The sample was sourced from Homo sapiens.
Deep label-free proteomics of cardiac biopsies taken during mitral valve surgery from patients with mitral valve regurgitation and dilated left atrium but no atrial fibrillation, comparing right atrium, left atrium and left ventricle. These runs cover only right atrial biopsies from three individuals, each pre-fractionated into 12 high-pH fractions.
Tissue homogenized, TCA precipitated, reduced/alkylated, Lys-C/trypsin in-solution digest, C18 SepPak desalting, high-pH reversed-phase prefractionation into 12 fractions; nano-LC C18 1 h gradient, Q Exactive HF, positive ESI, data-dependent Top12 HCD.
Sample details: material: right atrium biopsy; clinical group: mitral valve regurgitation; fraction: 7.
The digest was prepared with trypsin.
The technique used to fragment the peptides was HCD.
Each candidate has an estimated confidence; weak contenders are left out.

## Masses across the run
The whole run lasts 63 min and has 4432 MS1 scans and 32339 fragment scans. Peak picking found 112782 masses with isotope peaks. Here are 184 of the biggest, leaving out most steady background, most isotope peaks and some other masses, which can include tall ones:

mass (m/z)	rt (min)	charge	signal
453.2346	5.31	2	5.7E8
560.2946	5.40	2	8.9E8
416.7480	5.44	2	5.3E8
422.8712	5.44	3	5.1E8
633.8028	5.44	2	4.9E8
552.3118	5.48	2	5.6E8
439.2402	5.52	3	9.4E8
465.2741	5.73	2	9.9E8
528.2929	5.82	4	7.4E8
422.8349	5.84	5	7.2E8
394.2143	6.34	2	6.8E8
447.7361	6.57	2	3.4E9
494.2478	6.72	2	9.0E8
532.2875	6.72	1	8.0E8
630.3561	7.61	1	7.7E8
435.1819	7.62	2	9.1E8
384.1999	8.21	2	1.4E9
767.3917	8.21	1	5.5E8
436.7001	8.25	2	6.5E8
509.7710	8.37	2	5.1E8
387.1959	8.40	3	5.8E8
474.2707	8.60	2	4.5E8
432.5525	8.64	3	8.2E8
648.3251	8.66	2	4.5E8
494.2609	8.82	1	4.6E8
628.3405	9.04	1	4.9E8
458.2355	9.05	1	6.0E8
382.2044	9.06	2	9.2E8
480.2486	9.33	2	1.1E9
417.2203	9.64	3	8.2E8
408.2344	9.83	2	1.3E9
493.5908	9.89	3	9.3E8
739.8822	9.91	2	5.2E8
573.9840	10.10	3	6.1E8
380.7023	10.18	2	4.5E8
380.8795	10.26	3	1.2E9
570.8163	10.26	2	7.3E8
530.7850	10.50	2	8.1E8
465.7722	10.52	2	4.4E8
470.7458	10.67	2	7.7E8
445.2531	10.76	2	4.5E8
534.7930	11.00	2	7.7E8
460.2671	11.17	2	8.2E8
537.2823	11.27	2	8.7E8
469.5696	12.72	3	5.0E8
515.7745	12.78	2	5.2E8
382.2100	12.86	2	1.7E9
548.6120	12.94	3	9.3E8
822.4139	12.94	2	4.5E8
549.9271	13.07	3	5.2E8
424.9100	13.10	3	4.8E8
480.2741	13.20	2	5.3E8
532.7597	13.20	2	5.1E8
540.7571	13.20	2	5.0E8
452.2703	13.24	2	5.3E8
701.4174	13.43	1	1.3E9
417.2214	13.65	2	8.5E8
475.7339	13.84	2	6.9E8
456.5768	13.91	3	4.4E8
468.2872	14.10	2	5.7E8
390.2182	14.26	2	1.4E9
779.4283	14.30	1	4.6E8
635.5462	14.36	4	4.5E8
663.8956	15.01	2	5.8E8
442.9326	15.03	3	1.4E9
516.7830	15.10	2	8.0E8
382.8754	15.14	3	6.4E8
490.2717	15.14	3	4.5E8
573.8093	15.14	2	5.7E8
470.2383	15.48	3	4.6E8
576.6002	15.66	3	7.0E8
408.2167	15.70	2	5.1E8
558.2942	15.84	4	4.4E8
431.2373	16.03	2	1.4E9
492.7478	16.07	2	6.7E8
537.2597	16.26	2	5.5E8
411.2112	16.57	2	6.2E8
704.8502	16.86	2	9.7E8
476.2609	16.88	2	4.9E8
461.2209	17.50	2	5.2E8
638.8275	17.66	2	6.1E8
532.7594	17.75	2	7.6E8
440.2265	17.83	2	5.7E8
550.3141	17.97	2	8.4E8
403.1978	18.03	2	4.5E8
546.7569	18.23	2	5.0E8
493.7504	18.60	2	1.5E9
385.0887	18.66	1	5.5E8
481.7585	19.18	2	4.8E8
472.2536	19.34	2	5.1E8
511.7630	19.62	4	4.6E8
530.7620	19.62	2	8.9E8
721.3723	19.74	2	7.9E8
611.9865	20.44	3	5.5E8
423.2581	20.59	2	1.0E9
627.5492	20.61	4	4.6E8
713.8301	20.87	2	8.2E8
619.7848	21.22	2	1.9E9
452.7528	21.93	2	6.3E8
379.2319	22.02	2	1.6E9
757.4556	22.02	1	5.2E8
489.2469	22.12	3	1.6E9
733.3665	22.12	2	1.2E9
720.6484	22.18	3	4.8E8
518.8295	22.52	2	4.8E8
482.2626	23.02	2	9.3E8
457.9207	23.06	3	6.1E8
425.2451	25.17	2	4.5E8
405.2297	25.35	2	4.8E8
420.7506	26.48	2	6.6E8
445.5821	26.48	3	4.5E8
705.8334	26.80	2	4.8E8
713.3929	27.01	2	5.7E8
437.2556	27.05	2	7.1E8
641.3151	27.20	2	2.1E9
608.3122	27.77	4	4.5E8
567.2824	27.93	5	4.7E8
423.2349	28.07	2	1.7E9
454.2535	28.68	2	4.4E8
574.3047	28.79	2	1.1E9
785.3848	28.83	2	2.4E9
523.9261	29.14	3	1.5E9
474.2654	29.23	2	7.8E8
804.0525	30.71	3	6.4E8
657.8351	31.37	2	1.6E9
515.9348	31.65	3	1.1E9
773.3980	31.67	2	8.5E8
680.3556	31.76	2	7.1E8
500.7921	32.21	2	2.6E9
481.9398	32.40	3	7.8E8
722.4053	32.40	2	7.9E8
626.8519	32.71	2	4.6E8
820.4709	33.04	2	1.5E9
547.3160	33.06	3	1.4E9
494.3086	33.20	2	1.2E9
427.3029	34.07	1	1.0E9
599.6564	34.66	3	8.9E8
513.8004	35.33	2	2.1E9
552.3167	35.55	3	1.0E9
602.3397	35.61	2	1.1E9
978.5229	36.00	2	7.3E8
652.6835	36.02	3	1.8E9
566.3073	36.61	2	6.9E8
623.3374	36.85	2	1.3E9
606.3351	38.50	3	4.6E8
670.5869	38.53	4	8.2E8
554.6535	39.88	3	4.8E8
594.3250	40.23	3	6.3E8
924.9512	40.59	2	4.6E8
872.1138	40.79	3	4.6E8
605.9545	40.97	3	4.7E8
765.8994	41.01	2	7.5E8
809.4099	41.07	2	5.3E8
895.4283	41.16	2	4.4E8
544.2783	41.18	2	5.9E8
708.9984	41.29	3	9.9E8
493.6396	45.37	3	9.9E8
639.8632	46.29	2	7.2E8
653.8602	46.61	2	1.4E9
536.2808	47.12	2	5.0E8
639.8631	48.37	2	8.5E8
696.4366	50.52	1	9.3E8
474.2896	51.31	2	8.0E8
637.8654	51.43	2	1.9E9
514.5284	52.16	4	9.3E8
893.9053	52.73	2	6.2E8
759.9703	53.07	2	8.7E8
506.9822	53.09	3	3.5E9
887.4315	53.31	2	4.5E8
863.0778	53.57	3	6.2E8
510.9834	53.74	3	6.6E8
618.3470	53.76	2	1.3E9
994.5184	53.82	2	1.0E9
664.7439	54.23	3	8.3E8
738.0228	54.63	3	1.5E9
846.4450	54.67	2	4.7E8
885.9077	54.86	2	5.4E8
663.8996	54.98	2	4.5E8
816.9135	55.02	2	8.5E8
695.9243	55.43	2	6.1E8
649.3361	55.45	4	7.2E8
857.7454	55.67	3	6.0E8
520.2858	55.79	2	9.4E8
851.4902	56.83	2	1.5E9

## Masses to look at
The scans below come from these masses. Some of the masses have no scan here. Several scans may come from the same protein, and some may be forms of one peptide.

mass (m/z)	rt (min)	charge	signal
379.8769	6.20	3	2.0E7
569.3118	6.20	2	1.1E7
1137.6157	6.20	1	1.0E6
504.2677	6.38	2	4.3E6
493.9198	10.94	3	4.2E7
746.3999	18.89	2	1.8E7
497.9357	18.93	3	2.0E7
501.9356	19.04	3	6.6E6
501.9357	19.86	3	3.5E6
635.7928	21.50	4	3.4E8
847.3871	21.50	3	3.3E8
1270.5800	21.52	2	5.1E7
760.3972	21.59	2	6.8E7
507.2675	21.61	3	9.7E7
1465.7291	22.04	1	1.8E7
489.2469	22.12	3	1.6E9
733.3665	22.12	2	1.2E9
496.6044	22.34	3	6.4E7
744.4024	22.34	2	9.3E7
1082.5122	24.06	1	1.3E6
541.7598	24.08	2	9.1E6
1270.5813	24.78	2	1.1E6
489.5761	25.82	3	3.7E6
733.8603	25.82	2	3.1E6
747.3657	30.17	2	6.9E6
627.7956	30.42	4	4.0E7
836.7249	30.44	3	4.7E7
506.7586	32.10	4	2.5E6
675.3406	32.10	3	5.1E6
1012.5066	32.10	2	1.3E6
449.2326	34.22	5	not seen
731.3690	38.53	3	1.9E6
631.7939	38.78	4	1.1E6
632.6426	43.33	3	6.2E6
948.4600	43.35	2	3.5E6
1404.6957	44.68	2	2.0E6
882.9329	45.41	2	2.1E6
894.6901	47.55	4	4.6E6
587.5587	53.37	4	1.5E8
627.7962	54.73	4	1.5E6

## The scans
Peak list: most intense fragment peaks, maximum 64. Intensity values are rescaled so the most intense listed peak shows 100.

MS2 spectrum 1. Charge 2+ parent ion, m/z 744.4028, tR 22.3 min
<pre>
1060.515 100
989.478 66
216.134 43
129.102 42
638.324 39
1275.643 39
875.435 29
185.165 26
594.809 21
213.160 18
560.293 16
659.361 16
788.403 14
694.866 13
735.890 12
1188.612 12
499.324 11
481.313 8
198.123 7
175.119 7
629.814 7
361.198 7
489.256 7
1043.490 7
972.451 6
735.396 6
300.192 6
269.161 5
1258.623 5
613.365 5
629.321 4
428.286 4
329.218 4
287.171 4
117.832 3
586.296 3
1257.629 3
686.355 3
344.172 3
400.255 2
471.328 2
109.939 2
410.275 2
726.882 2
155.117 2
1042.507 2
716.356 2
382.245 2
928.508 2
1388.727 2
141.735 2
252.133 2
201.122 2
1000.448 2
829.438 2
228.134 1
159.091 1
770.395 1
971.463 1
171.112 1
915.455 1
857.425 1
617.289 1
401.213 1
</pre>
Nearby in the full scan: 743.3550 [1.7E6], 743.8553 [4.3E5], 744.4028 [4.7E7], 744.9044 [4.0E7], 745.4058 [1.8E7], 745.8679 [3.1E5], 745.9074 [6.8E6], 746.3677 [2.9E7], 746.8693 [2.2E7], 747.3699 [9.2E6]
Fragment ions:
175.119 y1+
361.198 y2+
489.256 y3+
560.293 y4+
659.361 y5+
788.403 y6+
875.435 y7+
989.478 y8+
1060.515 y9+
1188.612 y10+
594.809 y10++
1275.643 y11+
638.324 y11++
1388.727 y12+
694.866 y12++
213.160 b2+
300.192 b3+
428.286 b4+
499.324 b5+
613.365 b6+
829.438 b8+
928.508 b9+
344.172 y2-NH3+
770.395 y6-H2O+
857.425 y7-H2O+
971.463 y8-H2O+
972.451 y8-NH3+
1042.507 y9-H2O+
1043.490 y9-NH3+
586.296 y10-NH3++
1257.629 y11-H2O+
1258.623 y11-NH3+
629.321 y11-H2O++
629.814 y11-NH3++
686.355 y12-NH3++
410.275 b4-H2O+
481.313 b5-H2O+
185.165 a2+
471.328 a5+
735.396 precursor-H2O++
735.890 precursor-NH3++
171.112 int(VA)
198.123 int(SK-H2O)
201.122 int(LS)
216.134 int(SK)
269.161 int(SKA-H2O)
287.171 int(SKA)
329.218 int(LSK)
400.255 int(LSKA)
401.213 int(SKAN)
159.091 immonium W
Shortlist:
* VLSKANSEVAQWR, confident, 99%
From: Myosin-6 (MYH6, P13533) (or a close relative)

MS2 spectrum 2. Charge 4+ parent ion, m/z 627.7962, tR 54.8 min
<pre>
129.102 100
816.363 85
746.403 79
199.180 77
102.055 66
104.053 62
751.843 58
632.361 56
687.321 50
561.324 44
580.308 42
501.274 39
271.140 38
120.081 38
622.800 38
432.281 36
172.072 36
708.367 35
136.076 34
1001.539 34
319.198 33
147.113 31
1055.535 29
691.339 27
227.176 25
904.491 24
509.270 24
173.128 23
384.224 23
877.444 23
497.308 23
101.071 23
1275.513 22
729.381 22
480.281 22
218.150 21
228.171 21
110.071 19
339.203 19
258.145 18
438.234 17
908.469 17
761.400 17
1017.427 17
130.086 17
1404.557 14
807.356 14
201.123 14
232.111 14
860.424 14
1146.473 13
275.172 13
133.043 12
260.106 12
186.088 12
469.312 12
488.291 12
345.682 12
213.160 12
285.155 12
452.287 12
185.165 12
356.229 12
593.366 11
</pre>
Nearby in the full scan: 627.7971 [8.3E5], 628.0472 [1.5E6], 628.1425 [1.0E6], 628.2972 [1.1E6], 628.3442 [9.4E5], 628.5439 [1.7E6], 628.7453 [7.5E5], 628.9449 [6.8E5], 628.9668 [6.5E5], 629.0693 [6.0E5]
Fragment ions:
147.113 y1+
218.150 y2+
319.198 y3+
432.281 y4+
561.324 y5+
632.361 y6+
746.403 y7+
877.444 y8+
228.171 b2+
622.800 b10++
687.321 b11++
751.843 b12++
816.363 b13++
129.102 y1-H2O+
130.086 y1-NH3+
201.123 y2-NH3+
729.381 y7-NH3+
860.424 y8-NH3+
339.203 b3-H2O+
807.356 b13-H2O++
186.088 int(NA)
258.145 int(KE)
102.055 immonium E
104.053 immonium M
Shortlist:
* VKEMNERLEDEEEMNAELTAK, confident, 99%
From: Myosin-6 (MYH6, P13533) (or a close relative)
Probable second peptide in the scan: LLGNVLVC(cam)VLAHHFGKEFTPPVQAAYQK [z=5] - b2+ 227.176, y2+ 275.172, y3+ 438.234, b5+ 497.308, y4+ 509.270, y5+ 580.308, y6+ 708.367, y8+ 904.491, y9+ 1001.539

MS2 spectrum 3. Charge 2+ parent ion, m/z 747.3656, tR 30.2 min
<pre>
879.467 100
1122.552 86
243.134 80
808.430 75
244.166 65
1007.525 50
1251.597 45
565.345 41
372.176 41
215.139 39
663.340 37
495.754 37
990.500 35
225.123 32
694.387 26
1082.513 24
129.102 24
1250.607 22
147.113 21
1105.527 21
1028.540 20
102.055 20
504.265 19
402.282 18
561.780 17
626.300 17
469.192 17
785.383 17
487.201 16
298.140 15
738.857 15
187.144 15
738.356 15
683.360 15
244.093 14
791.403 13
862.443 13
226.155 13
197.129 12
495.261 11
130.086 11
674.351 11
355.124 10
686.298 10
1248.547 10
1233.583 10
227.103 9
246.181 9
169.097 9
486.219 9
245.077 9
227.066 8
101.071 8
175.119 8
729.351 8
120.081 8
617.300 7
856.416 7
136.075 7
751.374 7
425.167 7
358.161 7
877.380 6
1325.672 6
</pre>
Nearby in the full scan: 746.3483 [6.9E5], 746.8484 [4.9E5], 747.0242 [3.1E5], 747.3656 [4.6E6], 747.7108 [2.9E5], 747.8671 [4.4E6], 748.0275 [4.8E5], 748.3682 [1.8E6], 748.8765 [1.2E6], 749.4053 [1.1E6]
Fragment ions:
147.113 y1+
246.181 y2+
402.282 y3+
565.345 y4+
694.387 y5+
808.430 y6+
879.467 y7+
1007.525 y8+
504.265 y8++
1122.552 y9+
561.780 y9++
1251.597 y10+
626.300 y10++
243.134 b2+
372.176 b3+
487.201 b4+
686.298 b6+
1248.547 b10+
129.102 y1-H2O+
130.086 y1-NH3+
791.403 y6-NH3+
862.443 y7-NH3+
990.500 y8-NH3+
495.261 y8-H2O++
495.754 y8-NH3++
1105.527 y9-NH3+
1233.583 y10-H2O+
617.300 y10-H2O++
225.123 b2-H2O+
469.192 b4-H2O+
102.055 a1+
215.139 a2+
738.356 precursor-H2O++
738.857 precursor-NH3++
227.066 int(ED-H2O)
244.093 int(DQ)
245.077 int(ED)
358.161 int(LED)
486.219 int(LEDQ)
101.071 immonium Q
136.075 immonium Y
Shortlist:
* (fo)-TLEDQANEYRVK, leaning, 70%
From: Myosin-6 (MYH6, P13533), if the peptide is right

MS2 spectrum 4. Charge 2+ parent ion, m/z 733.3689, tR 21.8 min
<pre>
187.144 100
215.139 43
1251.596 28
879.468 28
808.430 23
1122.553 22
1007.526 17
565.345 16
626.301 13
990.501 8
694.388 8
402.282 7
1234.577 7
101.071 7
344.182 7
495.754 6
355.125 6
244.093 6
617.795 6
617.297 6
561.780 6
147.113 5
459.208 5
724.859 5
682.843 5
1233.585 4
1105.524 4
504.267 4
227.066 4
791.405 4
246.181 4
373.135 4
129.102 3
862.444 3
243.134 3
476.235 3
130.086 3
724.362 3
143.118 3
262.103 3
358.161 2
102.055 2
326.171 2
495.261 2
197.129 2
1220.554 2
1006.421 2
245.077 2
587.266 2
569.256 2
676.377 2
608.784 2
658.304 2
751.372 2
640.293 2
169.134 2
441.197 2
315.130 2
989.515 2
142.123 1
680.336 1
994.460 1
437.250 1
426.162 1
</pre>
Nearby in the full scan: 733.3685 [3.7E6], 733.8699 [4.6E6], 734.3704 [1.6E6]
Fragment ions:
147.113 y1+
246.181 y2+
402.282 y3+
565.345 y4+
694.388 y5+
808.430 y6+
879.468 y7+
1007.526 y8+
504.267 y8++
1122.553 y9+
561.780 y9++
1251.596 y10+
626.301 y10++
682.843 y11++
215.139 b2+
344.182 b3+
459.208 b4+
587.266 b5+
658.304 b6+
1220.554 b10+
129.102 y1-H2O+
130.086 y1-NH3+
676.377 y5-H2O+
791.405 y6-NH3+
862.444 y7-NH3+
989.515 y8-H2O+
990.501 y8-NH3+
495.261 y8-H2O++
495.754 y8-NH3++
1105.524 y9-NH3+
1233.585 y10-H2O+
1234.577 y10-NH3+
617.297 y10-H2O++
197.129 b2-H2O+
326.171 b3-H2O+
441.197 b4-H2O+
569.256 b5-H2O+
640.293 b6-H2O+
187.144 a2+
724.362 precursor-H2O++
724.859 precursor-NH3++
227.066 int(ED-H2O)
243.134 int(LE)
244.093 int(DQ)
245.077 int(ED)
315.130 int(DQA)
355.125 int(EDQ-H2O)
358.161 int(LED)
373.135 int(EDQ)
101.071 immonium Q
102.055 immonium E
617.795 y10-H2O++ 13C
Shortlist:
* TLEDQANEYRVK, confident, 99%
From: Myosin-6 (MYH6, P13533)

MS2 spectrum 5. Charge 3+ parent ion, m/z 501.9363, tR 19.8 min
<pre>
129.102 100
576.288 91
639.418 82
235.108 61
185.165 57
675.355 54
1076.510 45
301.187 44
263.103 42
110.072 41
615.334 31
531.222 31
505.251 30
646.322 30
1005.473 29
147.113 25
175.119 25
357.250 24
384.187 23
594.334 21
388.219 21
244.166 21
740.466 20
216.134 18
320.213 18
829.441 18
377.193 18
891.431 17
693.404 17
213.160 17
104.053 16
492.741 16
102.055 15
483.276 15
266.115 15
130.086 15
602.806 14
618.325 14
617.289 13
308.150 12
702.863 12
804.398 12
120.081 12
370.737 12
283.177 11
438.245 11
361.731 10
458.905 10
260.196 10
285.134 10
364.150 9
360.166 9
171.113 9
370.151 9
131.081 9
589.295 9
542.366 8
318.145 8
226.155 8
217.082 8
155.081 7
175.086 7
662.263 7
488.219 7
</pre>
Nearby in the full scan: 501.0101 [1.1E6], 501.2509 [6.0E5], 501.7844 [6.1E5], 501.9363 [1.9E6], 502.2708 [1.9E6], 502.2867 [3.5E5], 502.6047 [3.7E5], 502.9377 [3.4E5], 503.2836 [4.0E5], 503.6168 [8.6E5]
Against scan 1, the neutral mass is about 16.00 Da heavier. Recurring here: that scan's b2+, b8+ and y1+. Moved by the same mass: scan 1's y2+ to 377.193, y3+ to 505.251, y4+ to 576.288, y5+ to 675.355, y6+ to 804.398.
Fragment ions:
175.119 y1+
377.193 y2+
505.251 y3+
576.288 y4+
675.355 y5+
804.398 y6+
891.431 y7+
1005.473 y8+
1076.510 y9+
602.806 y10++
646.322 y11++
702.863 y12++
213.160 b2+
829.441 b8+
360.166 y2-NH3+
185.165 a2+
102.055 immonium E
Shortlist:
* VLSKANSEVAQW(ox)R, fairly confident, 90%
From: Myosin-6 (MYH6, P13533) (or a close relative)

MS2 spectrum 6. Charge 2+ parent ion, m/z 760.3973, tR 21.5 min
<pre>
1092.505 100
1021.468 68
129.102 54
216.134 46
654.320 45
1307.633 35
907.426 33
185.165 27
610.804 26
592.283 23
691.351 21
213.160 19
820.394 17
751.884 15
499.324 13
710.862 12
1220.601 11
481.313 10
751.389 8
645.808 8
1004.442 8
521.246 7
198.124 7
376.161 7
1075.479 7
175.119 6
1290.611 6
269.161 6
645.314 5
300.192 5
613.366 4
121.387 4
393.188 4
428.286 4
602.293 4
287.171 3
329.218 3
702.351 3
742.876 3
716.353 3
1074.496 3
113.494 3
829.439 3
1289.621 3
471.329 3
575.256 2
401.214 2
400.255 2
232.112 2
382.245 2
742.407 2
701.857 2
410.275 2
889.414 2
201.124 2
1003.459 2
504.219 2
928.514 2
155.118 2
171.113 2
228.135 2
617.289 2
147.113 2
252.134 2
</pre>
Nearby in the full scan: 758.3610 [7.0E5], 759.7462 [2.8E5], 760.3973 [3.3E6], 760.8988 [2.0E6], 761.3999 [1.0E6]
Against scan 1, the neutral mass is about 31.99 Da heavier. The peaks in common include that scan's b2+, b3+, b4+, b5+, b6+, b8+, b9+ and y1+. Shifted by that mass: that scan's y2+ to 393.188, y3+ to 521.246, y4+ to 592.283, y5+ to 691.351, y6+ to 820.394.
Fragment ions:
175.119 y1+
393.188 y2+
521.246 y3+
592.283 y4+
691.351 y5+
820.394 y6+
907.426 y7+
1021.468 y8+
1092.505 y9+
1220.601 y10+
610.804 y10++
1307.633 y11+
654.320 y11++
710.862 y12++
213.160 b2+
300.192 b3+
428.286 b4+
499.324 b5+
613.366 b6+
829.439 b8+
928.514 b9+
376.161 y2-NH3+
504.219 y3-NH3+
575.256 y4-NH3+
889.414 y7-H2O+
1003.459 y8-H2O+
1004.442 y8-NH3+
1074.496 y9-H2O+
1075.479 y9-NH3+
602.293 y10-NH3++
1289.621 y11-H2O+
1290.611 y11-NH3+
645.314 y11-H2O++
645.808 y11-NH3++
701.857 y12-H2O++
702.351 y12-NH3++
410.275 b4-H2O+
481.313 b5-H2O+
185.165 a2+
471.329 a5+
751.389 precursor-H2O++
751.884 precursor-NH3++
171.113 int(VA)
198.124 int(SK-H2O)
201.124 int(LS)
216.134 int(SK)
269.161 int(SKA-H2O)
287.171 int(SKA)
329.218 int(LSK)
400.255 int(LSKA)
401.214 int(SKAN)
Shortlist:
* VLSKANSEVAQW(diox)R, fairly confident, 90%
From: Myosin-6 (MYH6, P13533) (or a close relative)

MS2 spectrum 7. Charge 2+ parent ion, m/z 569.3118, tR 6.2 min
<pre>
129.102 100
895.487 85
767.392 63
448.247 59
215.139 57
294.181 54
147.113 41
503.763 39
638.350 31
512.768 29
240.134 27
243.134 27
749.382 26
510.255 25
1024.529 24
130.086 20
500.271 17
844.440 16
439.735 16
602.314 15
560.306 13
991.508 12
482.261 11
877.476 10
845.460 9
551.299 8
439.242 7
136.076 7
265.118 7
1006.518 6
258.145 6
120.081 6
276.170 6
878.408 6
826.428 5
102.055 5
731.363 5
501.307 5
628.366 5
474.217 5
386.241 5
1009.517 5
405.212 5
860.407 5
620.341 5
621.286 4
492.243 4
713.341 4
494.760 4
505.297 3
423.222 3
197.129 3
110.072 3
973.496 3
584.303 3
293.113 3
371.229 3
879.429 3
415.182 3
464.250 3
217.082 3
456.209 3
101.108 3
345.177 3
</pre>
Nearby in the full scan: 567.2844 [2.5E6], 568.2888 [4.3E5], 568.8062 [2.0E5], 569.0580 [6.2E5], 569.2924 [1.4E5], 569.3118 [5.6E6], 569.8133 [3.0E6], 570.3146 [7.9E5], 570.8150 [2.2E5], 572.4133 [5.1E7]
Fragment ions:
147.113 y1+
294.181 y2+
423.222 y3+
510.255 y4+
638.350 y5+
767.392 y6+
895.487 y7+
448.247 y7++
1024.529 y8+
512.768 y8++
243.134 b2+
371.229 b3+
500.271 b4+
628.366 b5+
844.440 b7+
991.508 b8+
129.102 y1-H2O+
130.086 y1-NH3+
276.170 y2-H2O+
405.212 y3-H2O+
492.243 y4-H2O+
620.341 y5-H2O+
749.382 y6-H2O+
877.476 y7-H2O+
439.242 y7-H2O++
439.735 y7-NH3++
1006.518 y8-H2O+
503.763 y8-H2O++
482.261 b4-H2O+
826.428 b7-H2O+
973.496 b8-H2O+
215.139 a2+
560.306 precursor-H2O++
217.082 int(SE)
240.134 int(EK-H2O)
258.145 int(EK)
345.177 int(EKS)
386.241 int(KEK)
474.217 int(EKSE)
101.108 immonium K
102.055 immonium E
120.081 immonium F
Shortlist:
* LEKEKSEFK, confident, 99%
From: Myosin-6 (MYH6, P13533) (or a close relative)

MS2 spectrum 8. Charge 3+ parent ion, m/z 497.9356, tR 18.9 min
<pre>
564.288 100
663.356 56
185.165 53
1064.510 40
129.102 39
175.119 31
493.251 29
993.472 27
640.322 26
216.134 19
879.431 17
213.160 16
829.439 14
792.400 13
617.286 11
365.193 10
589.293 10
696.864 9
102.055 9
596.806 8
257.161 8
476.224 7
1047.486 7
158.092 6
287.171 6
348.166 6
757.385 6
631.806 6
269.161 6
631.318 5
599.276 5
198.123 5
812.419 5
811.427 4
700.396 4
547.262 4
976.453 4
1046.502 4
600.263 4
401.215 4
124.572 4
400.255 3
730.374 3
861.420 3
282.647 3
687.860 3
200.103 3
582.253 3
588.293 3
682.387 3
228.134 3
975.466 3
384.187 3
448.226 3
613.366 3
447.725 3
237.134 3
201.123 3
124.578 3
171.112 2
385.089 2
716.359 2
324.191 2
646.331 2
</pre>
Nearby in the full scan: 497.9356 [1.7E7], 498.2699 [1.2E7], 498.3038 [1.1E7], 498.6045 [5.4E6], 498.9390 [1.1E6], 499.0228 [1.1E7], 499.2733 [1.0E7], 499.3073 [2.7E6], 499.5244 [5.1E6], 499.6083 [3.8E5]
Compared with scan 1, this peptide measures about 3.99 Da heavier. Shared peaks include scan 1's b2+, b6+, b8+ and y1+. Shifted by that mass: that scan's y2+ to 365.193, y3+ to 493.251, y4+ to 564.288, y5+ to 663.356, y6+ to 792.400.
Fragment ions:
175.119 y1+
365.193 y2+
493.251 y3+
564.288 y4+
282.647 y4++
663.356 y5+
792.400 y6+
879.431 y7+
993.472 y8+
1064.510 y9+
596.806 y10++
640.322 y11++
696.864 y12++
213.160 b2+
613.366 b6+
700.396 b7+
829.439 b8+
158.092 y1-NH3+
348.166 y2-NH3+
476.224 y3-NH3+
547.262 y4-NH3+
646.331 y5-NH3+
861.420 y7-H2O+
975.466 y8-H2O+
976.453 y8-NH3+
1046.502 y9-H2O+
1047.486 y9-NH3+
588.293 y10-NH3++
631.318 y11-H2O++
631.806 y11-NH3++
687.860 y12-H2O++
682.387 b7-H2O+
811.427 b8-H2O+
812.419 b8-NH3+
185.165 a2+
171.112 int(VA)
198.123 int(SK-H2O)
200.103 int(AQ)
201.123 int(LS)
216.134 int(SK)
269.161 int(SKA-H2O)
287.171 int(SKA)
400.255 int(LSKA)
401.215 int(SKAN)
102.055 immonium E
Shortlist:
* VLSKANSEVAQW(kyn)R, fairly confident, 90%
From: Myosin-6 (MYH6, P13533) (or a close relative)

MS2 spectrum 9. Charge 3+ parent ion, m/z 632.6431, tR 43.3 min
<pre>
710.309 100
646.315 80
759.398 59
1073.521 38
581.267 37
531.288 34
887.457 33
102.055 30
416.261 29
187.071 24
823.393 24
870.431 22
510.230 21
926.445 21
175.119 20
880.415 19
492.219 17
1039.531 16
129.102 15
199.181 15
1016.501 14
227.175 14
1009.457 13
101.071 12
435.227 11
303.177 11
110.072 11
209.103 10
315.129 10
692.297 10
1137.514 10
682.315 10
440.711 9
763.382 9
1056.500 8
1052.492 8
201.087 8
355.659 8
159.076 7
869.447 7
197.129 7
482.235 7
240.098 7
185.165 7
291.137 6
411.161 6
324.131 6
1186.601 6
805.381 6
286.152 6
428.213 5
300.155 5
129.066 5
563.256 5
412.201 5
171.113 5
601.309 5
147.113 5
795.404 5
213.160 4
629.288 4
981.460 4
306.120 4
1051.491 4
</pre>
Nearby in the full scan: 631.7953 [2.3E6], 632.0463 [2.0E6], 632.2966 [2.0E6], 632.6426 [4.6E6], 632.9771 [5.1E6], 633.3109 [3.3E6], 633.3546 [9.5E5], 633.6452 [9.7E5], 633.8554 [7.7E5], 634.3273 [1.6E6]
Fragment ions:
175.119 y1+
303.177 y2+
416.261 y3+
531.288 y4+
646.315 y5+
759.398 y6+
887.457 y7+
1016.501 y8+
1073.521 y9+
1186.601 y10+
209.103 b2+
324.131 b3+
411.161 b4+
510.230 b5+
581.267 b6+
291.137 b6++
710.309 b7+
355.659 b7++
823.393 b8+
412.201 b8++
880.415 b9+
440.711 b9++
1009.457 b10+
1137.514 b11+
286.152 y2-NH3+
629.288 y5-NH3+
869.447 y7-H2O+
870.431 y7-NH3+
435.227 y7-H2O++
1056.500 y9-NH3+
306.120 b3-H2O+
492.219 b5-H2O+
563.256 b6-H2O+
692.297 b7-H2O+
805.381 b8-H2O+
482.235 a5+
682.315 a7+
795.404 a8+
981.460 a10+
159.076 int(AD-CO)
171.113 int(VA)
187.071 int(AD)
201.087 int(AE)
300.155 int(VAE)
315.129 int(GEQ)
428.213 int(LGEQ)
101.071 immonium Q
102.055 immonium E
110.072 immonium H
Shortlist:
* HADSVAELGEQIDN(deam)LQR, confident, 99%
From: Myosin-6 (MYH6, P13533) (or a close relative)

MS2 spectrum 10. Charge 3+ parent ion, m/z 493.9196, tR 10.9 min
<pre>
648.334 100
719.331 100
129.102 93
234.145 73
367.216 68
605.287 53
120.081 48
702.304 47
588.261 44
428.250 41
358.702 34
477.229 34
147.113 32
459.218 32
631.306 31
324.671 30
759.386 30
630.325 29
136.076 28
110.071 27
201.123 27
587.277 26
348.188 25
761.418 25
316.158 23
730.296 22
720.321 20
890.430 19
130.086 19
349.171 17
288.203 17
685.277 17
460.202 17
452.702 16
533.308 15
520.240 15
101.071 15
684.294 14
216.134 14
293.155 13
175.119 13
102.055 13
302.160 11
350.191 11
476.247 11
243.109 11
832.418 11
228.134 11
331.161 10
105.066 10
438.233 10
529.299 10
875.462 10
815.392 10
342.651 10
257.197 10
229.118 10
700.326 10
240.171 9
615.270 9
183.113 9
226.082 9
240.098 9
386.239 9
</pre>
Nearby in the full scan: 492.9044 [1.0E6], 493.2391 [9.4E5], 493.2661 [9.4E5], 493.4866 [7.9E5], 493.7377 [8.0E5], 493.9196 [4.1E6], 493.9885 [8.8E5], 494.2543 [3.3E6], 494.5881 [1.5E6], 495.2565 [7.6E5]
Fragment ions:
147.113 y1+
234.145 y2+
349.171 y3+
477.229 y4+
605.287 y5+
719.331 y6+
832.418 y7+
257.197 b2+
129.102 b2++
386.239 b3+
533.308 b4+
648.334 b5+
324.671 b5++
761.418 b6+
875.462 b7+
438.233 b7++
130.086 y1-NH3+
216.134 y2-H2O+
331.161 y3-H2O+
459.218 y4-H2O+
460.202 y4-NH3+
587.277 y5-H2O+
588.261 y5-NH3+
702.304 y6-NH3+
815.392 y7-NH3+
240.171 b2-NH3+
630.325 b5-H2O+
631.306 b5-NH3+
316.158 b5-NH3++
201.123 int(DI-CO)
228.134 int(IN)
229.118 int(DI)
243.109 int(NQ)
520.240 int(KEFD)
101.071 immonium Q
102.055 immonium E
120.081 immonium F
Shortlist:
* KKEFDINQQN(deam)SK, leaning, 80%
* KKEFDINQQ(deam)NSK, doubtful, 15%
The doubt is over which residue is modified.
From: Myosin-6 (MYH6, P13533)

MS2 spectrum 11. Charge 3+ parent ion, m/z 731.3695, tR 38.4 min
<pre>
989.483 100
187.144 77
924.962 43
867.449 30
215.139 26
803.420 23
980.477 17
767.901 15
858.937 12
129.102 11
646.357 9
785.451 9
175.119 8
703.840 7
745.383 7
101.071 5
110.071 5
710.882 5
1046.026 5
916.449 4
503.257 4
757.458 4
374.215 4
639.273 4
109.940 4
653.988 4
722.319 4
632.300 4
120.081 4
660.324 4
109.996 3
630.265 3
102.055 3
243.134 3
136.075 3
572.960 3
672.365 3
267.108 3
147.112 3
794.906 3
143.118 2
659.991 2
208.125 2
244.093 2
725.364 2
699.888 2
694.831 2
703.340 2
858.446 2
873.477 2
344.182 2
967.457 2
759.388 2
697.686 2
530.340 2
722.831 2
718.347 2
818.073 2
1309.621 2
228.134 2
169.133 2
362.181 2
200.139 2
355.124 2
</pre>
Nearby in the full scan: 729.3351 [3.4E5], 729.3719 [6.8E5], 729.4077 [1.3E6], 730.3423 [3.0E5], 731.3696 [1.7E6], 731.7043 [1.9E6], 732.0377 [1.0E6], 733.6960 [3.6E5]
Compared with scan 4, this peptide measures about 726.36 Da heavier. The peaks in common include scan 4's b2+ and b3+. Moved by the same mass, divided by the ion's charge: that scan's y1+ to 873.477 (y7+ here), y8++ to 867.449 (y14++ here), y9++ to 924.962 (y15++ here), y10++ to 989.483 (y16++ here), y11++ to 1046.026 (y17++ here).
Fragment ions:
175.119 y1+
374.215 y3+
503.257 y4+
632.300 y5+
745.383 y6+
873.477 y7+
646.357 y10++
710.882 y11++
767.901 y12++
803.420 y13++
867.449 y14++
924.962 y15++
989.483 y16++
659.991 y16+++
1046.026 y17++
697.686 y17+++
215.139 b2+
344.182 b3+
759.388 y12-NH3++
794.906 y13-NH3++
858.446 y14-H2O++
858.937 y14-NH3++
916.449 y15-NH3++
980.477 y16-H2O++
187.144 a2+
725.364 precursor-H2O+++
243.134 int(LE)
244.093 int(DQ)
101.071 immonium Q
102.055 immonium E
136.075 immonium Y
660.324 y16+++ 13C
Shortlist:
* TLEDQANEYRVKLEEAQR, confident, 99%
From: Myosin-6 (MYH6, P13533)

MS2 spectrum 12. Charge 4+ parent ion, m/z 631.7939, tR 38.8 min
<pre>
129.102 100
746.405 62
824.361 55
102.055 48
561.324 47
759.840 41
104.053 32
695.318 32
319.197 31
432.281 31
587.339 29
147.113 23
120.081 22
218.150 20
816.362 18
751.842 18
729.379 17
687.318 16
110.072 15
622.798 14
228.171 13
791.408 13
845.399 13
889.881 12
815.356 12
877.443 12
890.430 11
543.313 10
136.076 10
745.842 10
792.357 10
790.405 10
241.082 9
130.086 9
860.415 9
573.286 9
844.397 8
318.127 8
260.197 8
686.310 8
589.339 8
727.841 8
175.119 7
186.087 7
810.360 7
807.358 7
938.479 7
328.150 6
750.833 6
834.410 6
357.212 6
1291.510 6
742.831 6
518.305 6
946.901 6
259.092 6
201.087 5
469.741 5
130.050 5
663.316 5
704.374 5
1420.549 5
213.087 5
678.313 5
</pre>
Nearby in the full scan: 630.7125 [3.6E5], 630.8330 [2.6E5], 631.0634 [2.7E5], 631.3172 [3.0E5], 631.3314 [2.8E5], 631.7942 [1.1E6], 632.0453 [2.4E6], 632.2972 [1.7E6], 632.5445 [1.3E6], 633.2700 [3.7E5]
Compared with scan 2, the neutral mass is about 15.99 Da heavier. The peaks in common include that scan's b2+, y1+, y2+, y3+, y4+, y5+, y7+ and y8+. Moved by the same mass, divided by the ion's charge: that scan's b11++ to 695.318, b12++ to 759.840, b13++ to 824.361.
Fragment ions:
147.113 y1+
218.150 y2+
319.197 y3+
432.281 y4+
561.324 y5+
746.405 y7+
877.443 y8+
228.171 b2+
357.212 b3+
573.286 b9++
695.318 b11++
759.840 b12++
824.361 b13++
889.881 b14++
946.901 b15++
129.102 y1-H2O+
130.086 y1-NH3+
543.313 y5-H2O+
729.379 y7-NH3+
860.415 y8-NH3+
686.310 b11-H2O++
750.833 b12-H2O++
815.356 b13-H2O++
186.087 int(NA)
201.087 int(AE)
241.082 int(EE-H2O)
259.092 int(EE)
102.055 immonium E
104.053 immonium M
Shortlist:
* VKEM(ox)NERLEDEEEMNAELTAK, confident, 98%
From: Myosin-6 (MYH6, P13533) (or a close relative)

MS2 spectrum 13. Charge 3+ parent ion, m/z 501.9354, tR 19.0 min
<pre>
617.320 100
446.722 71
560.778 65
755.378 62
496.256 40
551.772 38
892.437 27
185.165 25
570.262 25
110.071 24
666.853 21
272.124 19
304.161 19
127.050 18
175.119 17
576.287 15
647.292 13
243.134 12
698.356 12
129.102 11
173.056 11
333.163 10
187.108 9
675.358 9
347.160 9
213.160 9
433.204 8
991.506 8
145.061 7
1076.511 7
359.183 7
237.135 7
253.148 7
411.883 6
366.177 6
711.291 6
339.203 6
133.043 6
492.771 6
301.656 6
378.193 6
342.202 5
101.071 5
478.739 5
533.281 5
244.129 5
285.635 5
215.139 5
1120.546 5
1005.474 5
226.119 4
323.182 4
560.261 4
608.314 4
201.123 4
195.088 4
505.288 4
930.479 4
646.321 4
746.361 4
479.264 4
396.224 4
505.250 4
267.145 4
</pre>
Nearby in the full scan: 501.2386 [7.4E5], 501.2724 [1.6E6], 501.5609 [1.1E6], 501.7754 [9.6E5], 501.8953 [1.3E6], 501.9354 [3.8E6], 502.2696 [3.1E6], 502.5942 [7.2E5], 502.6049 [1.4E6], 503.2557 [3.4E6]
Same precursor as scan 5. The peaks in common include scan 5's b2+, y1+, y3+, y4+, y5+, y8+, y9+ and y11++.
Fragment ions:
175.119 y1+
505.250 y3+
576.287 y4+
675.358 y5+
1005.474 y8+
1076.511 y9+
646.321 y11++
213.160 b2+
359.183 y2-H2O+
185.165 a2+
496.256 precursor-NH3+++
101.071 immonium Q
Shortlist:
* VLSKANSEVAQW(ox)R, leaning, 75%
From: Myosin-6 (MYH6, P13533) (or a close relative), if the peptide is right

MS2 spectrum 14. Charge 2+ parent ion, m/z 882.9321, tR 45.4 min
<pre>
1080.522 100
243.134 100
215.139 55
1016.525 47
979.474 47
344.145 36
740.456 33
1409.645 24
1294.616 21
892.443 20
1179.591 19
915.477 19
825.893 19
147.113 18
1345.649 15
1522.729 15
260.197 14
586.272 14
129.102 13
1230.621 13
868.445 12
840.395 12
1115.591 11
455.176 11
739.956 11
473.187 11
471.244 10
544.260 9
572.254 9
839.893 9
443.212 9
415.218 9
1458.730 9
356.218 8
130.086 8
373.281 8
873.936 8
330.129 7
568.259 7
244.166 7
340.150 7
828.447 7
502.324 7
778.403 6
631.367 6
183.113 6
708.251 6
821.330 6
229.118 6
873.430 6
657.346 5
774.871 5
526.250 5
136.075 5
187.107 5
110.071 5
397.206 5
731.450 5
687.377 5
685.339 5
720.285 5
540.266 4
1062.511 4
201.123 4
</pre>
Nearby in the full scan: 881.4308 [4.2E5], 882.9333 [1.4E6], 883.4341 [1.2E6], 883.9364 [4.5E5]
Fragment ions:
147.113 y1+
260.197 y2+
373.281 y3+
502.324 y4+
631.367 y5+
778.403 y6+
892.443 y7+
979.474 y8+
1080.522 y9+
1179.591 y10+
1294.616 y11+
1409.645 y12+
1522.729 y13+
243.134 b2+
356.218 b3+
471.244 b4+
586.272 b5+
685.339 b6+
129.102 y1-H2O+
130.086 y1-NH3+
828.447 y7-CH4SO+
915.477 y8-CH4SO+
1016.525 y9-CH4SO+
1062.511 y9-H2O+
1115.591 y10-CH4SO+
1230.621 y11-CH4SO+
1345.649 y12-CH4SO+
1458.730 y13-CH4SO+
568.259 b5-H2O+
215.139 a2+
657.346 a6+
183.113 int(VT-H2O)
201.123 int(VT)
229.118 int(LD)
330.129 int(DDV)
344.145 int(LDD)
443.212 int(LDDV)
473.187 int(ELDD)
Shortlist:
* LELDDVTSNM(ox)EQ(deam)IIK, confident, 99%
From: Myosin-6 (MYH6, P13533) (or a close relative)

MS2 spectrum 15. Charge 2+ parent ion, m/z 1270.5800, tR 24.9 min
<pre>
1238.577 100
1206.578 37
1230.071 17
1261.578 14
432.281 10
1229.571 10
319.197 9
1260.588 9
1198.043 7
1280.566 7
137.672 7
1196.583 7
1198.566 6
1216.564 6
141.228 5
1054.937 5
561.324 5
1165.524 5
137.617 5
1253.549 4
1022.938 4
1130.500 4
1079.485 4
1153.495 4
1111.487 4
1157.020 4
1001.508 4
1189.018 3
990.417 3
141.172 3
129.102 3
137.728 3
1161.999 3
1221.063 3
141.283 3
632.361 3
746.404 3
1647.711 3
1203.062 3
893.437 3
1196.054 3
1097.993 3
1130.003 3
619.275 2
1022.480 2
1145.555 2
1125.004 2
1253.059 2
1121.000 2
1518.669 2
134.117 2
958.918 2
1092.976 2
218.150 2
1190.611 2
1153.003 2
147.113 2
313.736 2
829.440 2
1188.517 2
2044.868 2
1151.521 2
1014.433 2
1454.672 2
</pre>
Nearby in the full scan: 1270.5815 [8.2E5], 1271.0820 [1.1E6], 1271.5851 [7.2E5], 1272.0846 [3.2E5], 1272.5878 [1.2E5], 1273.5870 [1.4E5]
Against scan 12, the neutral mass is about 16.00 Da heavier. Recurring here: that scan's y1+, y2+, y3+, y4+, y5+ and y7+. Moved by the same mass: scan 12's y8+ to 893.437.
Fragment ions:
147.113 y1+
218.150 y2+
319.197 y3+
432.281 y4+
561.324 y5+
632.361 y6+
746.404 y7+
893.437 y8+
1022.480 y9+
1151.521 y10+
1280.566 y11+
1145.555 b9+
1260.588 b10+
1518.669 b12+
1647.711 b13+
990.417 b16++
1054.937 b17++
1111.487 b18++
1161.999 b19++
129.102 y1-H2O+
829.440 y8-CH4SO+
1216.564 y11-CH4SO+
1196.583 b10-CH4SO+
1454.672 b12-CH4SO+
2044.868 b17-CH4SO+
1153.003 b19-H2O++
1153.495 b19-NH3++
1188.517 b20-H2O++
1189.018 b20-NH3++
1238.577 precursor-CH4SO++
1261.578 precursor-H2O++
Shortlist:
* VKEM(ox)NERLEDEEEM(ox)NAELTAK, confident, 99%
From: Myosin-6 (MYH6, P13533) (or a close relative)

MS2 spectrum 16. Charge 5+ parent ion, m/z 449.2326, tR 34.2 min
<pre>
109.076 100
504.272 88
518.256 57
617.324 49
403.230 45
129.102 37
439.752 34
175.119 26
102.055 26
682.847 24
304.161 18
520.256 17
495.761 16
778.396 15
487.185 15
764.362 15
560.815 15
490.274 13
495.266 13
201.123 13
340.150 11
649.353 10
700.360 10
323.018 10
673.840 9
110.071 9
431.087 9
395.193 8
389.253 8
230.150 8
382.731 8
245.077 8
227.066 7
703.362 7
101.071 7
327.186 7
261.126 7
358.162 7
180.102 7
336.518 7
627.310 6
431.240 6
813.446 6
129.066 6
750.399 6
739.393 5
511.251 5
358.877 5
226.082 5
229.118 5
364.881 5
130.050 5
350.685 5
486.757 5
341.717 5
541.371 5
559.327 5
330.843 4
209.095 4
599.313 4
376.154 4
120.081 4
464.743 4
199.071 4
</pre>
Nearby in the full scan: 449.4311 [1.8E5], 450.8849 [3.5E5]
Fragment ions:
175.119 y1+
304.161 y2+
403.230 y3+
518.256 y4+
617.324 y5+
764.362 y6+
230.150 b2+
382.731 b6++
439.752 b7++
504.272 b8++
336.518 b8+++
560.815 b9++
682.847 b11++
739.393 b12++
599.313 y5-H2O+
700.360 y6-CH4SO+
813.446 y7-CH4SO+
431.240 b7-NH3++
495.266 b8-H2O++
495.761 b8-NH3++
673.840 b11-H2O++
201.123 int(DL-CO)
227.066 int(ED-H2O)
229.118 int(DL)
245.077 int(ED)
261.126 int(LM(ox))
340.150 int(IED-H2O)
358.162 int(IED)
376.154 int(DLM(ox))
101.071 immonium Q
102.055 immonium E
110.071 immonium H
Shortlist:
* TKHRLQNEIEDLM(ox)VDVER at M+1, confident, 99%
From: Myosin-6 (MYH6, P13533) (or a close relative)

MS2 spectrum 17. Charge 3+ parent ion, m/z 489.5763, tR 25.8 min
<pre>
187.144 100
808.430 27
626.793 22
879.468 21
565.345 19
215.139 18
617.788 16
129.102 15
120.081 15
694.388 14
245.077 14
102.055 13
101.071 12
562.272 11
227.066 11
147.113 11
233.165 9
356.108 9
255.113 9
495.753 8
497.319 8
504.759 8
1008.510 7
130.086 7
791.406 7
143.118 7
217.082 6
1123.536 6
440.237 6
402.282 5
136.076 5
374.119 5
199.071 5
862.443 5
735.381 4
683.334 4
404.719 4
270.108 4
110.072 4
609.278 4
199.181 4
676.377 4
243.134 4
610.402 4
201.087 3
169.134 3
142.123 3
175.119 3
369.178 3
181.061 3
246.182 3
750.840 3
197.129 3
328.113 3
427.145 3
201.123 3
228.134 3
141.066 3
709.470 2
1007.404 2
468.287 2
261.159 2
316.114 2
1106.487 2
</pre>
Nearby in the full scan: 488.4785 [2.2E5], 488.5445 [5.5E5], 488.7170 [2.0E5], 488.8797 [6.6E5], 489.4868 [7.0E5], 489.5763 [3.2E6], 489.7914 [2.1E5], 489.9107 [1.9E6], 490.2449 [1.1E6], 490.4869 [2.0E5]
Compared with scan 4, the neutral mass is about 0.98 Da heavier. The peaks in common include scan 4's b2+, y1+, y2+, y3+, y4+, y5+, y6+ and y7+. Shifted by that mass, divided by the ion's charge: that scan's y8+ to 1008.510, y8++ to 504.759, y9+ to 1123.536, y9++ to 562.272, y10++ to 626.793.
Fragment ions:
147.113 y1+
246.182 y2+
402.282 y3+
565.345 y4+
694.388 y5+
808.430 y6+
404.719 y6++
879.468 y7+
440.237 y7++
1008.510 y8+
504.759 y8++
1123.536 y9+
562.272 y9++
626.793 y10++
683.334 y11++
215.139 b2+
129.102 y1-H2O+
130.086 y1-NH3+
676.377 y5-H2O+
791.406 y6-NH3+
862.443 y7-NH3+
495.753 y8-H2O++
617.788 y10-H2O++
197.129 b2-H2O+
187.144 a2+
201.087 int(Q(deam)A)
217.082 int(ED-CO)
227.066 int(ED-H2O)
243.134 int(LE)
245.077 int(ED)
316.114 int(DQ(deam)A)
356.108 int(EDQ(deam)-H2O)
374.119 int(EDQ(deam))
102.055 immonium E
136.076 immonium Y
Shortlist:
* TLEDQ(deam)ANEYRVK, confident, 99%
From: Myosin-6 (MYH6, P13533)

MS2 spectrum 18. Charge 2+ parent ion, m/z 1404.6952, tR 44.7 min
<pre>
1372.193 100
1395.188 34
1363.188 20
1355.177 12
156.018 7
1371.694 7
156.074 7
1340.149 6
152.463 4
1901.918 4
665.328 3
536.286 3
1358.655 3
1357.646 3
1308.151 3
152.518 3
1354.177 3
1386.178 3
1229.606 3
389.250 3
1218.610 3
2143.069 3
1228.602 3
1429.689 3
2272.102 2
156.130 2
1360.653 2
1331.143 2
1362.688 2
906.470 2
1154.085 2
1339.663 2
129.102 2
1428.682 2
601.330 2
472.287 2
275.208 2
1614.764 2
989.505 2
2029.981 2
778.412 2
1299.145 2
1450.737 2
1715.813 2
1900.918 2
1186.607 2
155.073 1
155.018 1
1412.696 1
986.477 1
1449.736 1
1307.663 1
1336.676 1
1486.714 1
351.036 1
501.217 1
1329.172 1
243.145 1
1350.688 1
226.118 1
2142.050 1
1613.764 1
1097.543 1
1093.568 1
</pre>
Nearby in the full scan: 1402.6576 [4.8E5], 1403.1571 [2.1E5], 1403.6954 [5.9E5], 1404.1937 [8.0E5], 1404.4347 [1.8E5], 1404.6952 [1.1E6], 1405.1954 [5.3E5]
Fragment ions:
275.208 y2+
389.250 y3+
536.286 y4+
665.328 y5+
778.412 y6+
906.470 y7+
1449.736 y14+
501.217 b4+
986.477 b8+
1228.602 b10+
1357.646 b11+
1428.682 b12+
1613.764 b15+
1900.918 b18+
2142.050 b20+
129.102 y1-H2O+
472.287 y4-CH4SO+
601.330 y5-CH4SO+
1371.694 precursor-CH4SO++
1395.188 precursor-NH3++
1229.606 b10+ 13C
1358.655 b11+ 13C
1372.193 precursor-CH4SO++ 13C
1429.689 b12+ 13C
1450.737 y14+ 13C
1614.764 b15+ 13C
1901.918 b18+ 13C
2143.069 b20+ 13C
Shortlist:
* ELEEISERLEEAGGATSVQIEM(ox)NKK at M+2, tentative, 50%
* ELEEISERLEEAGGATSVQ(deam)IEM(ox)NKK at M+1, tentative, 50%
The 1 Da shift has two readings: isotope or deamidation.
From: Myosin-6 (MYH6, P13533) (or a close relative)

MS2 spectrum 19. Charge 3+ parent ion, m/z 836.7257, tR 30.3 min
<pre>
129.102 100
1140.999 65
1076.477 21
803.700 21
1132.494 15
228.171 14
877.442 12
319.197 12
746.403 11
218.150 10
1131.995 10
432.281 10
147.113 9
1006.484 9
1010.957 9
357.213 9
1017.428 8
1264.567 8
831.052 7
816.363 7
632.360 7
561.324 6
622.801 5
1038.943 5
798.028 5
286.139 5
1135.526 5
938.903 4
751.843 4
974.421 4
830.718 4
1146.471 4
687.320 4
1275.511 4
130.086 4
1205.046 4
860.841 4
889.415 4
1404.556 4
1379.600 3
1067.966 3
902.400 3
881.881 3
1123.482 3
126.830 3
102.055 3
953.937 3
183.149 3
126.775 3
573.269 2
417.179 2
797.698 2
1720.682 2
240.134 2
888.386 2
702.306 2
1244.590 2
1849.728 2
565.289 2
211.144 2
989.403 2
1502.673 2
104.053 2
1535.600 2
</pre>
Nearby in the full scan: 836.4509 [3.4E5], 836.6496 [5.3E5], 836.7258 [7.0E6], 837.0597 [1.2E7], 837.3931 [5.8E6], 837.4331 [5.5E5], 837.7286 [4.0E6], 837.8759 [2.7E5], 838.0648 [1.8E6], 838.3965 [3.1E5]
The same neutral mass as scan 2, in a different charge state, but 24 min earlier. Recurring here: that scan's y1+, y2+, y3+, y4+, y5+, y6+, y7+ and y8+.
Fragment ions:
147.113 y1+
218.150 y2+
319.197 y3+
432.281 y4+
561.324 y5+
632.360 y6+
746.403 y7+
877.442 y8+
1006.484 y9+
1135.526 y10+
1264.567 y11+
1379.600 y12+
889.415 y15++
953.937 y16++
1010.957 y17++
1076.477 y18++
1140.999 y19++
1205.046 y20++
803.700 y20+++
228.171 b2+
357.213 b3+
565.289 b9++
1244.590 b10+
622.801 b10++
687.320 b11++
1502.673 b12+
751.843 b12++
816.363 b13++
881.881 b14++
938.903 b15++
974.421 b16++
1038.943 b17++
129.102 y1-H2O+
130.086 y1-NH3+
1067.966 y18-NH3++
1131.995 y19-H2O++
1132.494 y19-NH3++
211.144 b2-NH3+
830.718 precursor-H2O+++
831.052 precursor-NH3+++
102.055 immonium E
104.053 immonium M
Shortlist:
* VKEMNERLEDEEEMNAELTAK, confident, 99%
From: Myosin-6 (MYH6, P13533) (or a close relative)

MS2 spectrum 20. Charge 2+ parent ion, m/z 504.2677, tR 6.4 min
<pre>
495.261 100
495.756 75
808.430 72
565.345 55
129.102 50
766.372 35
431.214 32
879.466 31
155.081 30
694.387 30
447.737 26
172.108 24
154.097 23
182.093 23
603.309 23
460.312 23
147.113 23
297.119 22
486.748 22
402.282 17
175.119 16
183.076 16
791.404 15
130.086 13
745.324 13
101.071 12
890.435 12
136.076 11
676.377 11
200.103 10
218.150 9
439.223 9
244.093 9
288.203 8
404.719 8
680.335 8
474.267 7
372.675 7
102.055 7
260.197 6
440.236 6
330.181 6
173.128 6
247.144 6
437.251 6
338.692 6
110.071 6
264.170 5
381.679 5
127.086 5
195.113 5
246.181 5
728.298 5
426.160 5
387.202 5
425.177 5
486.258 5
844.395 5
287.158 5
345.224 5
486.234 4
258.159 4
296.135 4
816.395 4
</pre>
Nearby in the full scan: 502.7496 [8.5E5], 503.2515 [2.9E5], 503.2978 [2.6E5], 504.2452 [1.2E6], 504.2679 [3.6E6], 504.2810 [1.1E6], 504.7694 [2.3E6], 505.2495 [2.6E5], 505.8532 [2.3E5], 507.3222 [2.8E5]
Against scan 4, this peptide measures about 458.20 Da lighter. The peaks in common include that scan's y1+, y2+, y3+, y4+, y5+, y6+ and y7+. Shifted by that mass: scan 4's b6+ to 200.103 (b2+ here).
Fragment ions:
147.113 y1+
246.181 y2+
402.282 y3+
565.345 y4+
694.387 y5+
808.430 y6+
404.719 y6++
879.466 y7+
440.236 y7++
200.103 b2+
381.679 b6++
431.214 b7++
129.102 y1-H2O+
130.086 y1-NH3+
676.377 y5-H2O+
338.692 y5-H2O++
791.404 y6-NH3+
182.093 b2-H2O+
183.076 b2-NH3+
296.135 b3-H2O+
297.119 b3-NH3+
425.177 b4-H2O+
426.160 b4-NH3+
745.324 b6-NH3+
372.675 b6-H2O++
844.395 b7-NH3+
101.071 a1+
172.108 a2+
495.261 precursor-H2O++
495.756 precursor-NH3++
244.093 int(NE)
102.055 immonium E
136.076 immonium Y
Shortlist:
* QANEYRVK, confident, 99%
From: Myosin-6 (MYH6, P13533)

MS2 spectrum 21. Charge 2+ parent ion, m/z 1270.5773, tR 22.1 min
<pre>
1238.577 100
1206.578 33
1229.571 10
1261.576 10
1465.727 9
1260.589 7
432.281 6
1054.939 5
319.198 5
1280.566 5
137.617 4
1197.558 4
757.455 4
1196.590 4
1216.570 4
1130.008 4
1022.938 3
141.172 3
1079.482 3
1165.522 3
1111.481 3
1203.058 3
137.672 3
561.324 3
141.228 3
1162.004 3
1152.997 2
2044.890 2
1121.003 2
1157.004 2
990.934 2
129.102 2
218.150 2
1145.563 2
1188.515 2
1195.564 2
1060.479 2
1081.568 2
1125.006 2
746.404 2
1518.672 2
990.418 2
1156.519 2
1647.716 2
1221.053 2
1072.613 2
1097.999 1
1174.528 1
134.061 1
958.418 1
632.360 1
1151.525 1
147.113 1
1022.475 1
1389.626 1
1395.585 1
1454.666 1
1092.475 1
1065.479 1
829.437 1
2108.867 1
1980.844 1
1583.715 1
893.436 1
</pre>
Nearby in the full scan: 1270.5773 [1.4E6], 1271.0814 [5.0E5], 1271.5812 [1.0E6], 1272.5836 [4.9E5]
The same precursor as scan 15, but 3 min earlier. The peaks in common include that scan's y4+, y5+, y6+, y7+, y8+, y9+, y10+ and y11+.
Fragment ions:
147.113 y1+
218.150 y2+
319.198 y3+
432.281 y4+
561.324 y5+
632.360 y6+
746.404 y7+
893.436 y8+
1022.475 y9+
1151.525 y10+
1280.566 y11+
1395.585 y12+
1092.475 y18++
1157.004 y19++
1221.053 y20++
1145.563 b9+
1260.589 b10+
1389.626 b11+
1518.672 b12+
1647.716 b13+
990.418 b16++
2108.867 b17+
1054.939 b17++
1111.481 b18++
1162.004 b19++
129.102 y1-H2O+
829.437 y8-CH4SO+
1216.570 y11-CH4SO+
1060.479 y18-CH4SO++
1081.568 b9-CH4SO+
1196.590 b10-CH4SO+
1454.666 b12-CH4SO+
1583.715 b13-CH4SO+
1152.997 b19-H2O++
1188.515 b20-H2O++
1238.577 precursor-CH4SO++
1261.576 precursor-H2O++
Shortlist:
* VKEM(ox)NERLEDEEEM(ox)NAELTAK, confident, 99%
From: Myosin-6 (MYH6, P13533) (or a close relative)

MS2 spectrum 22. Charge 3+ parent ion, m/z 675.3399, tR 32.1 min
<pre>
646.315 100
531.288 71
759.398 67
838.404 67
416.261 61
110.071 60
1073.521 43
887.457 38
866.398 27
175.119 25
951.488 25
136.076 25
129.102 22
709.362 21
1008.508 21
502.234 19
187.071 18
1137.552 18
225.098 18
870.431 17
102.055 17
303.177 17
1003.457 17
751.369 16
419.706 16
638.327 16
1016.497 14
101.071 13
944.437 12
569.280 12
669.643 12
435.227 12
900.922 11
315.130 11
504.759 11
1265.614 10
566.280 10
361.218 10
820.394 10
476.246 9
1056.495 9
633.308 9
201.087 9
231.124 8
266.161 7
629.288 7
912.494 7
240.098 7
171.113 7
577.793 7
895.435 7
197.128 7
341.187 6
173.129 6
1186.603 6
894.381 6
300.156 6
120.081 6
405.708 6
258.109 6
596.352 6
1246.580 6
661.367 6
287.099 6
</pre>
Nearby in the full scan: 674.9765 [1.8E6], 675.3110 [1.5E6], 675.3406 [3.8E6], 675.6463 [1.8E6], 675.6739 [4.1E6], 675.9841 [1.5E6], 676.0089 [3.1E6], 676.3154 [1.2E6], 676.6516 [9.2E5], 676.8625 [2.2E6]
Against scan 9, the neutral mass is about 128.09 Da heavier. Shared peaks include scan 9's y3+, y4+, y5+, y6+, y7+, y8+, y9+ and y10+. Moved by the same mass, divided by the ion's charge: scan 9's b5+ to 638.327 (b6+ here), b6+ to 709.362 (b7+ here), b7+ to 838.404 (b8+ here), b7++ to 419.706 (b8++ here), b8+ to 951.488 (b9+ here).
Fragment ions:
175.119 y1+
303.177 y2+
416.261 y3+
531.288 y4+
646.315 y5+
759.398 y6+
887.457 y7+
1016.497 y8+
1073.521 y9+
1186.603 y10+
266.161 b2+
638.327 b6+
709.362 b7+
838.404 b8+
419.706 b8++
951.488 b9+
476.246 b9++
1008.508 b10+
504.759 b10++
1137.552 b11+
569.280 b11++
1265.614 b12+
633.308 b12++
629.288 y5-NH3+
870.431 y7-NH3+
435.227 y7-H2O++
1056.495 y9-NH3+
820.394 b8-H2O+
171.113 int(VA)
187.071 int(AD)
201.087 int(AE)
240.098 int(EQ-H2O)
258.109 int(EQ)
300.156 int(VAE)
315.130 int(GEQ)
101.071 immonium Q
102.055 immonium E
110.071 immonium H
Shortlist:
* KHADSVAELGEQIDN(deam)LQR, confident, 98%
From: Myosin-6 (MYH6, P13533) (or a close relative)

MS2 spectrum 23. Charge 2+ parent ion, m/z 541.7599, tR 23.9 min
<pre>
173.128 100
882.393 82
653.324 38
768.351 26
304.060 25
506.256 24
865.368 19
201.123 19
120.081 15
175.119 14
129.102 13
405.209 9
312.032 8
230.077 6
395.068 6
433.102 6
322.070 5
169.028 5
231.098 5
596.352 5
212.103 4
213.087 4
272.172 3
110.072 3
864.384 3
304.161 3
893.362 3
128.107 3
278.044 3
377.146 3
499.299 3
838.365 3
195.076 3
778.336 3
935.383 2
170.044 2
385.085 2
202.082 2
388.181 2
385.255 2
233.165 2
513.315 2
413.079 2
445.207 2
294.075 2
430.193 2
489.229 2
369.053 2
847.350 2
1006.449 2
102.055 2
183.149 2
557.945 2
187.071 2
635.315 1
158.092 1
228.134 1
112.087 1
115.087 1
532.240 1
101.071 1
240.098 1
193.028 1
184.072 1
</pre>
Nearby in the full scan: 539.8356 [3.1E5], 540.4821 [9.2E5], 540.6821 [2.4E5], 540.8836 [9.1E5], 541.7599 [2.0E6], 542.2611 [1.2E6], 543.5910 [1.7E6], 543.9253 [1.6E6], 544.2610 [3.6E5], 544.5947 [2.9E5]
Fragment ions:
175.119 y1+
304.161 y2+
405.209 y3+
506.256 y4+
653.324 y5+
768.351 y6+
882.393 y7+
201.123 b2+
430.193 b4+
158.092 y1-NH3+
388.181 y3-NH3+
489.229 y4-NH3+
635.315 y5-H2O+
864.384 y7-H2O+
865.368 y7-NH3+
173.128 a2+
202.082 int(ND-CO)
213.087 int(TQ(deam)-H2O)
228.134 int(LN)
230.077 int(ND)
231.098 int(TQ(deam))
377.146 int(NDF)
112.087 immonium R-NH3
120.081 immonium F
Shortlist:
* SLNDFTTQ(deam)R, confident, 99%
From: Myosin-6 (MYH6, P13533)

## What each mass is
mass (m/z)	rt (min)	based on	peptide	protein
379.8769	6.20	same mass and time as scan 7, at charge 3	LEKEKSEFK	MYH6 (or a close relative)
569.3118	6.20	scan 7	LEKEKSEFK	MYH6 (or a close relative)
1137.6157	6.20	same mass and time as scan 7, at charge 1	LEKEKSEFK	MYH6 (or a close relative)
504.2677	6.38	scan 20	QANEYRVK	MYH6
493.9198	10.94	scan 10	KKEFDINQQN(deam)SK (site uncertain)	MYH6
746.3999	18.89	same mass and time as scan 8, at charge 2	VLSKANSEVAQW(kyn)R	MYH6 (or a close relative)
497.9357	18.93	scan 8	VLSKANSEVAQW(kyn)R	MYH6 (or a close relative)
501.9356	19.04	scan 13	VLSKANSEVAQW(ox)R (uncertain)	MYH6 (or a close relative), if the peptide is right
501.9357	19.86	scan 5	VLSKANSEVAQW(ox)R	MYH6 (or a close relative)
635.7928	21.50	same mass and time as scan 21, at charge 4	VKEM(ox)NERLEDEEEM(ox)NAELTAK	MYH6 (or a close relative)
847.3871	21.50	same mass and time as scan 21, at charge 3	VKEM(ox)NERLEDEEEM(ox)NAELTAK	MYH6 (or a close relative)
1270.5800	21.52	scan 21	VKEM(ox)NERLEDEEEM(ox)NAELTAK	MYH6 (or a close relative)
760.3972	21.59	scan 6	VLSKANSEVAQW(diox)R	MYH6 (or a close relative)
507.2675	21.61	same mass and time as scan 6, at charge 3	VLSKANSEVAQW(diox)R	MYH6 (or a close relative)
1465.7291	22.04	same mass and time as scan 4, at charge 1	TLEDQANEYRVK	MYH6
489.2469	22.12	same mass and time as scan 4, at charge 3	TLEDQANEYRVK	MYH6
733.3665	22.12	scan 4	TLEDQANEYRVK	MYH6
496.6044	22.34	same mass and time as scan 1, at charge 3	VLSKANSEVAQWR	MYH6 (or a close relative)
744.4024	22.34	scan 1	VLSKANSEVAQWR	MYH6 (or a close relative)
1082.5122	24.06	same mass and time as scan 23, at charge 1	SLNDFTTQ(deam)R	MYH6
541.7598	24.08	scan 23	SLNDFTTQ(deam)R	MYH6
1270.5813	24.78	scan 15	VKEM(ox)NERLEDEEEM(ox)NAELTAK	MYH6 (or a close relative)
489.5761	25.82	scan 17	TLEDQ(deam)ANEYRVK	MYH6
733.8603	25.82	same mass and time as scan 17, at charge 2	TLEDQ(deam)ANEYRVK	MYH6
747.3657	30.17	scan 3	(fo)-TLEDQANEYRVK (uncertain)	MYH6, if the peptide is right
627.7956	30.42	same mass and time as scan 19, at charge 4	VKEMNERLEDEEEMNAELTAK	MYH6 (or a close relative)
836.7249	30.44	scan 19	VKEMNERLEDEEEMNAELTAK	MYH6 (or a close relative)
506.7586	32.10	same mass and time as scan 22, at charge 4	KHADSVAELGEQIDN(deam)LQR	MYH6 (or a close relative)
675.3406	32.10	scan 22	KHADSVAELGEQIDN(deam)LQR	MYH6 (or a close relative)
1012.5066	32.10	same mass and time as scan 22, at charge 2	KHADSVAELGEQIDN(deam)LQR	MYH6 (or a close relative)
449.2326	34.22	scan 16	TKHRLQNEIEDLM(ox)VDVER at M+1	MYH6 (or a close relative)
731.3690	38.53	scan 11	TLEDQANEYRVKLEEAQR	MYH6
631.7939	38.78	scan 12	VKEM(ox)NERLEDEEEMNAELTAK	MYH6 (or a close relative)
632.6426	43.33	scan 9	HADSVAELGEQIDN(deam)LQR	MYH6 (or a close relative)
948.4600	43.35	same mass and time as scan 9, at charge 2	HADSVAELGEQIDN(deam)LQR	MYH6 (or a close relative)
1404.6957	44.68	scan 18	ELEEISERLEEAGGATSVQIEM(ox)NKK at M+2 (uncertain)	MYH6 (or a close relative)
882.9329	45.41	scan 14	LELDDVTSNM(ox)EQ(deam)IIK	MYH6 (or a close relative)
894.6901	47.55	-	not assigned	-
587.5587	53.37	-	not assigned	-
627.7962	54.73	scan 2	VKEMNERLEDEEEMNAELTAK	MYH6 (or a close relative)

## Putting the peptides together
- Scans 1, 2, 4, 5, 6, 7, 8, 9, 10, 11, 12, 14, 15, 16, 17, 18, 19, 20, 21, 22 and 23: 13 peptides of Myosin-6 (MYH6, P13533). These scans cover residues 921-941, 1084-1095, 1144-1168, 1197-1214, 1219-1242, 1253-1279, 1362-1374 and 1419-1436 of its 1939 residues. 8 of the peptides could also come from a close relative. Scans 3 and 13 may belong here too.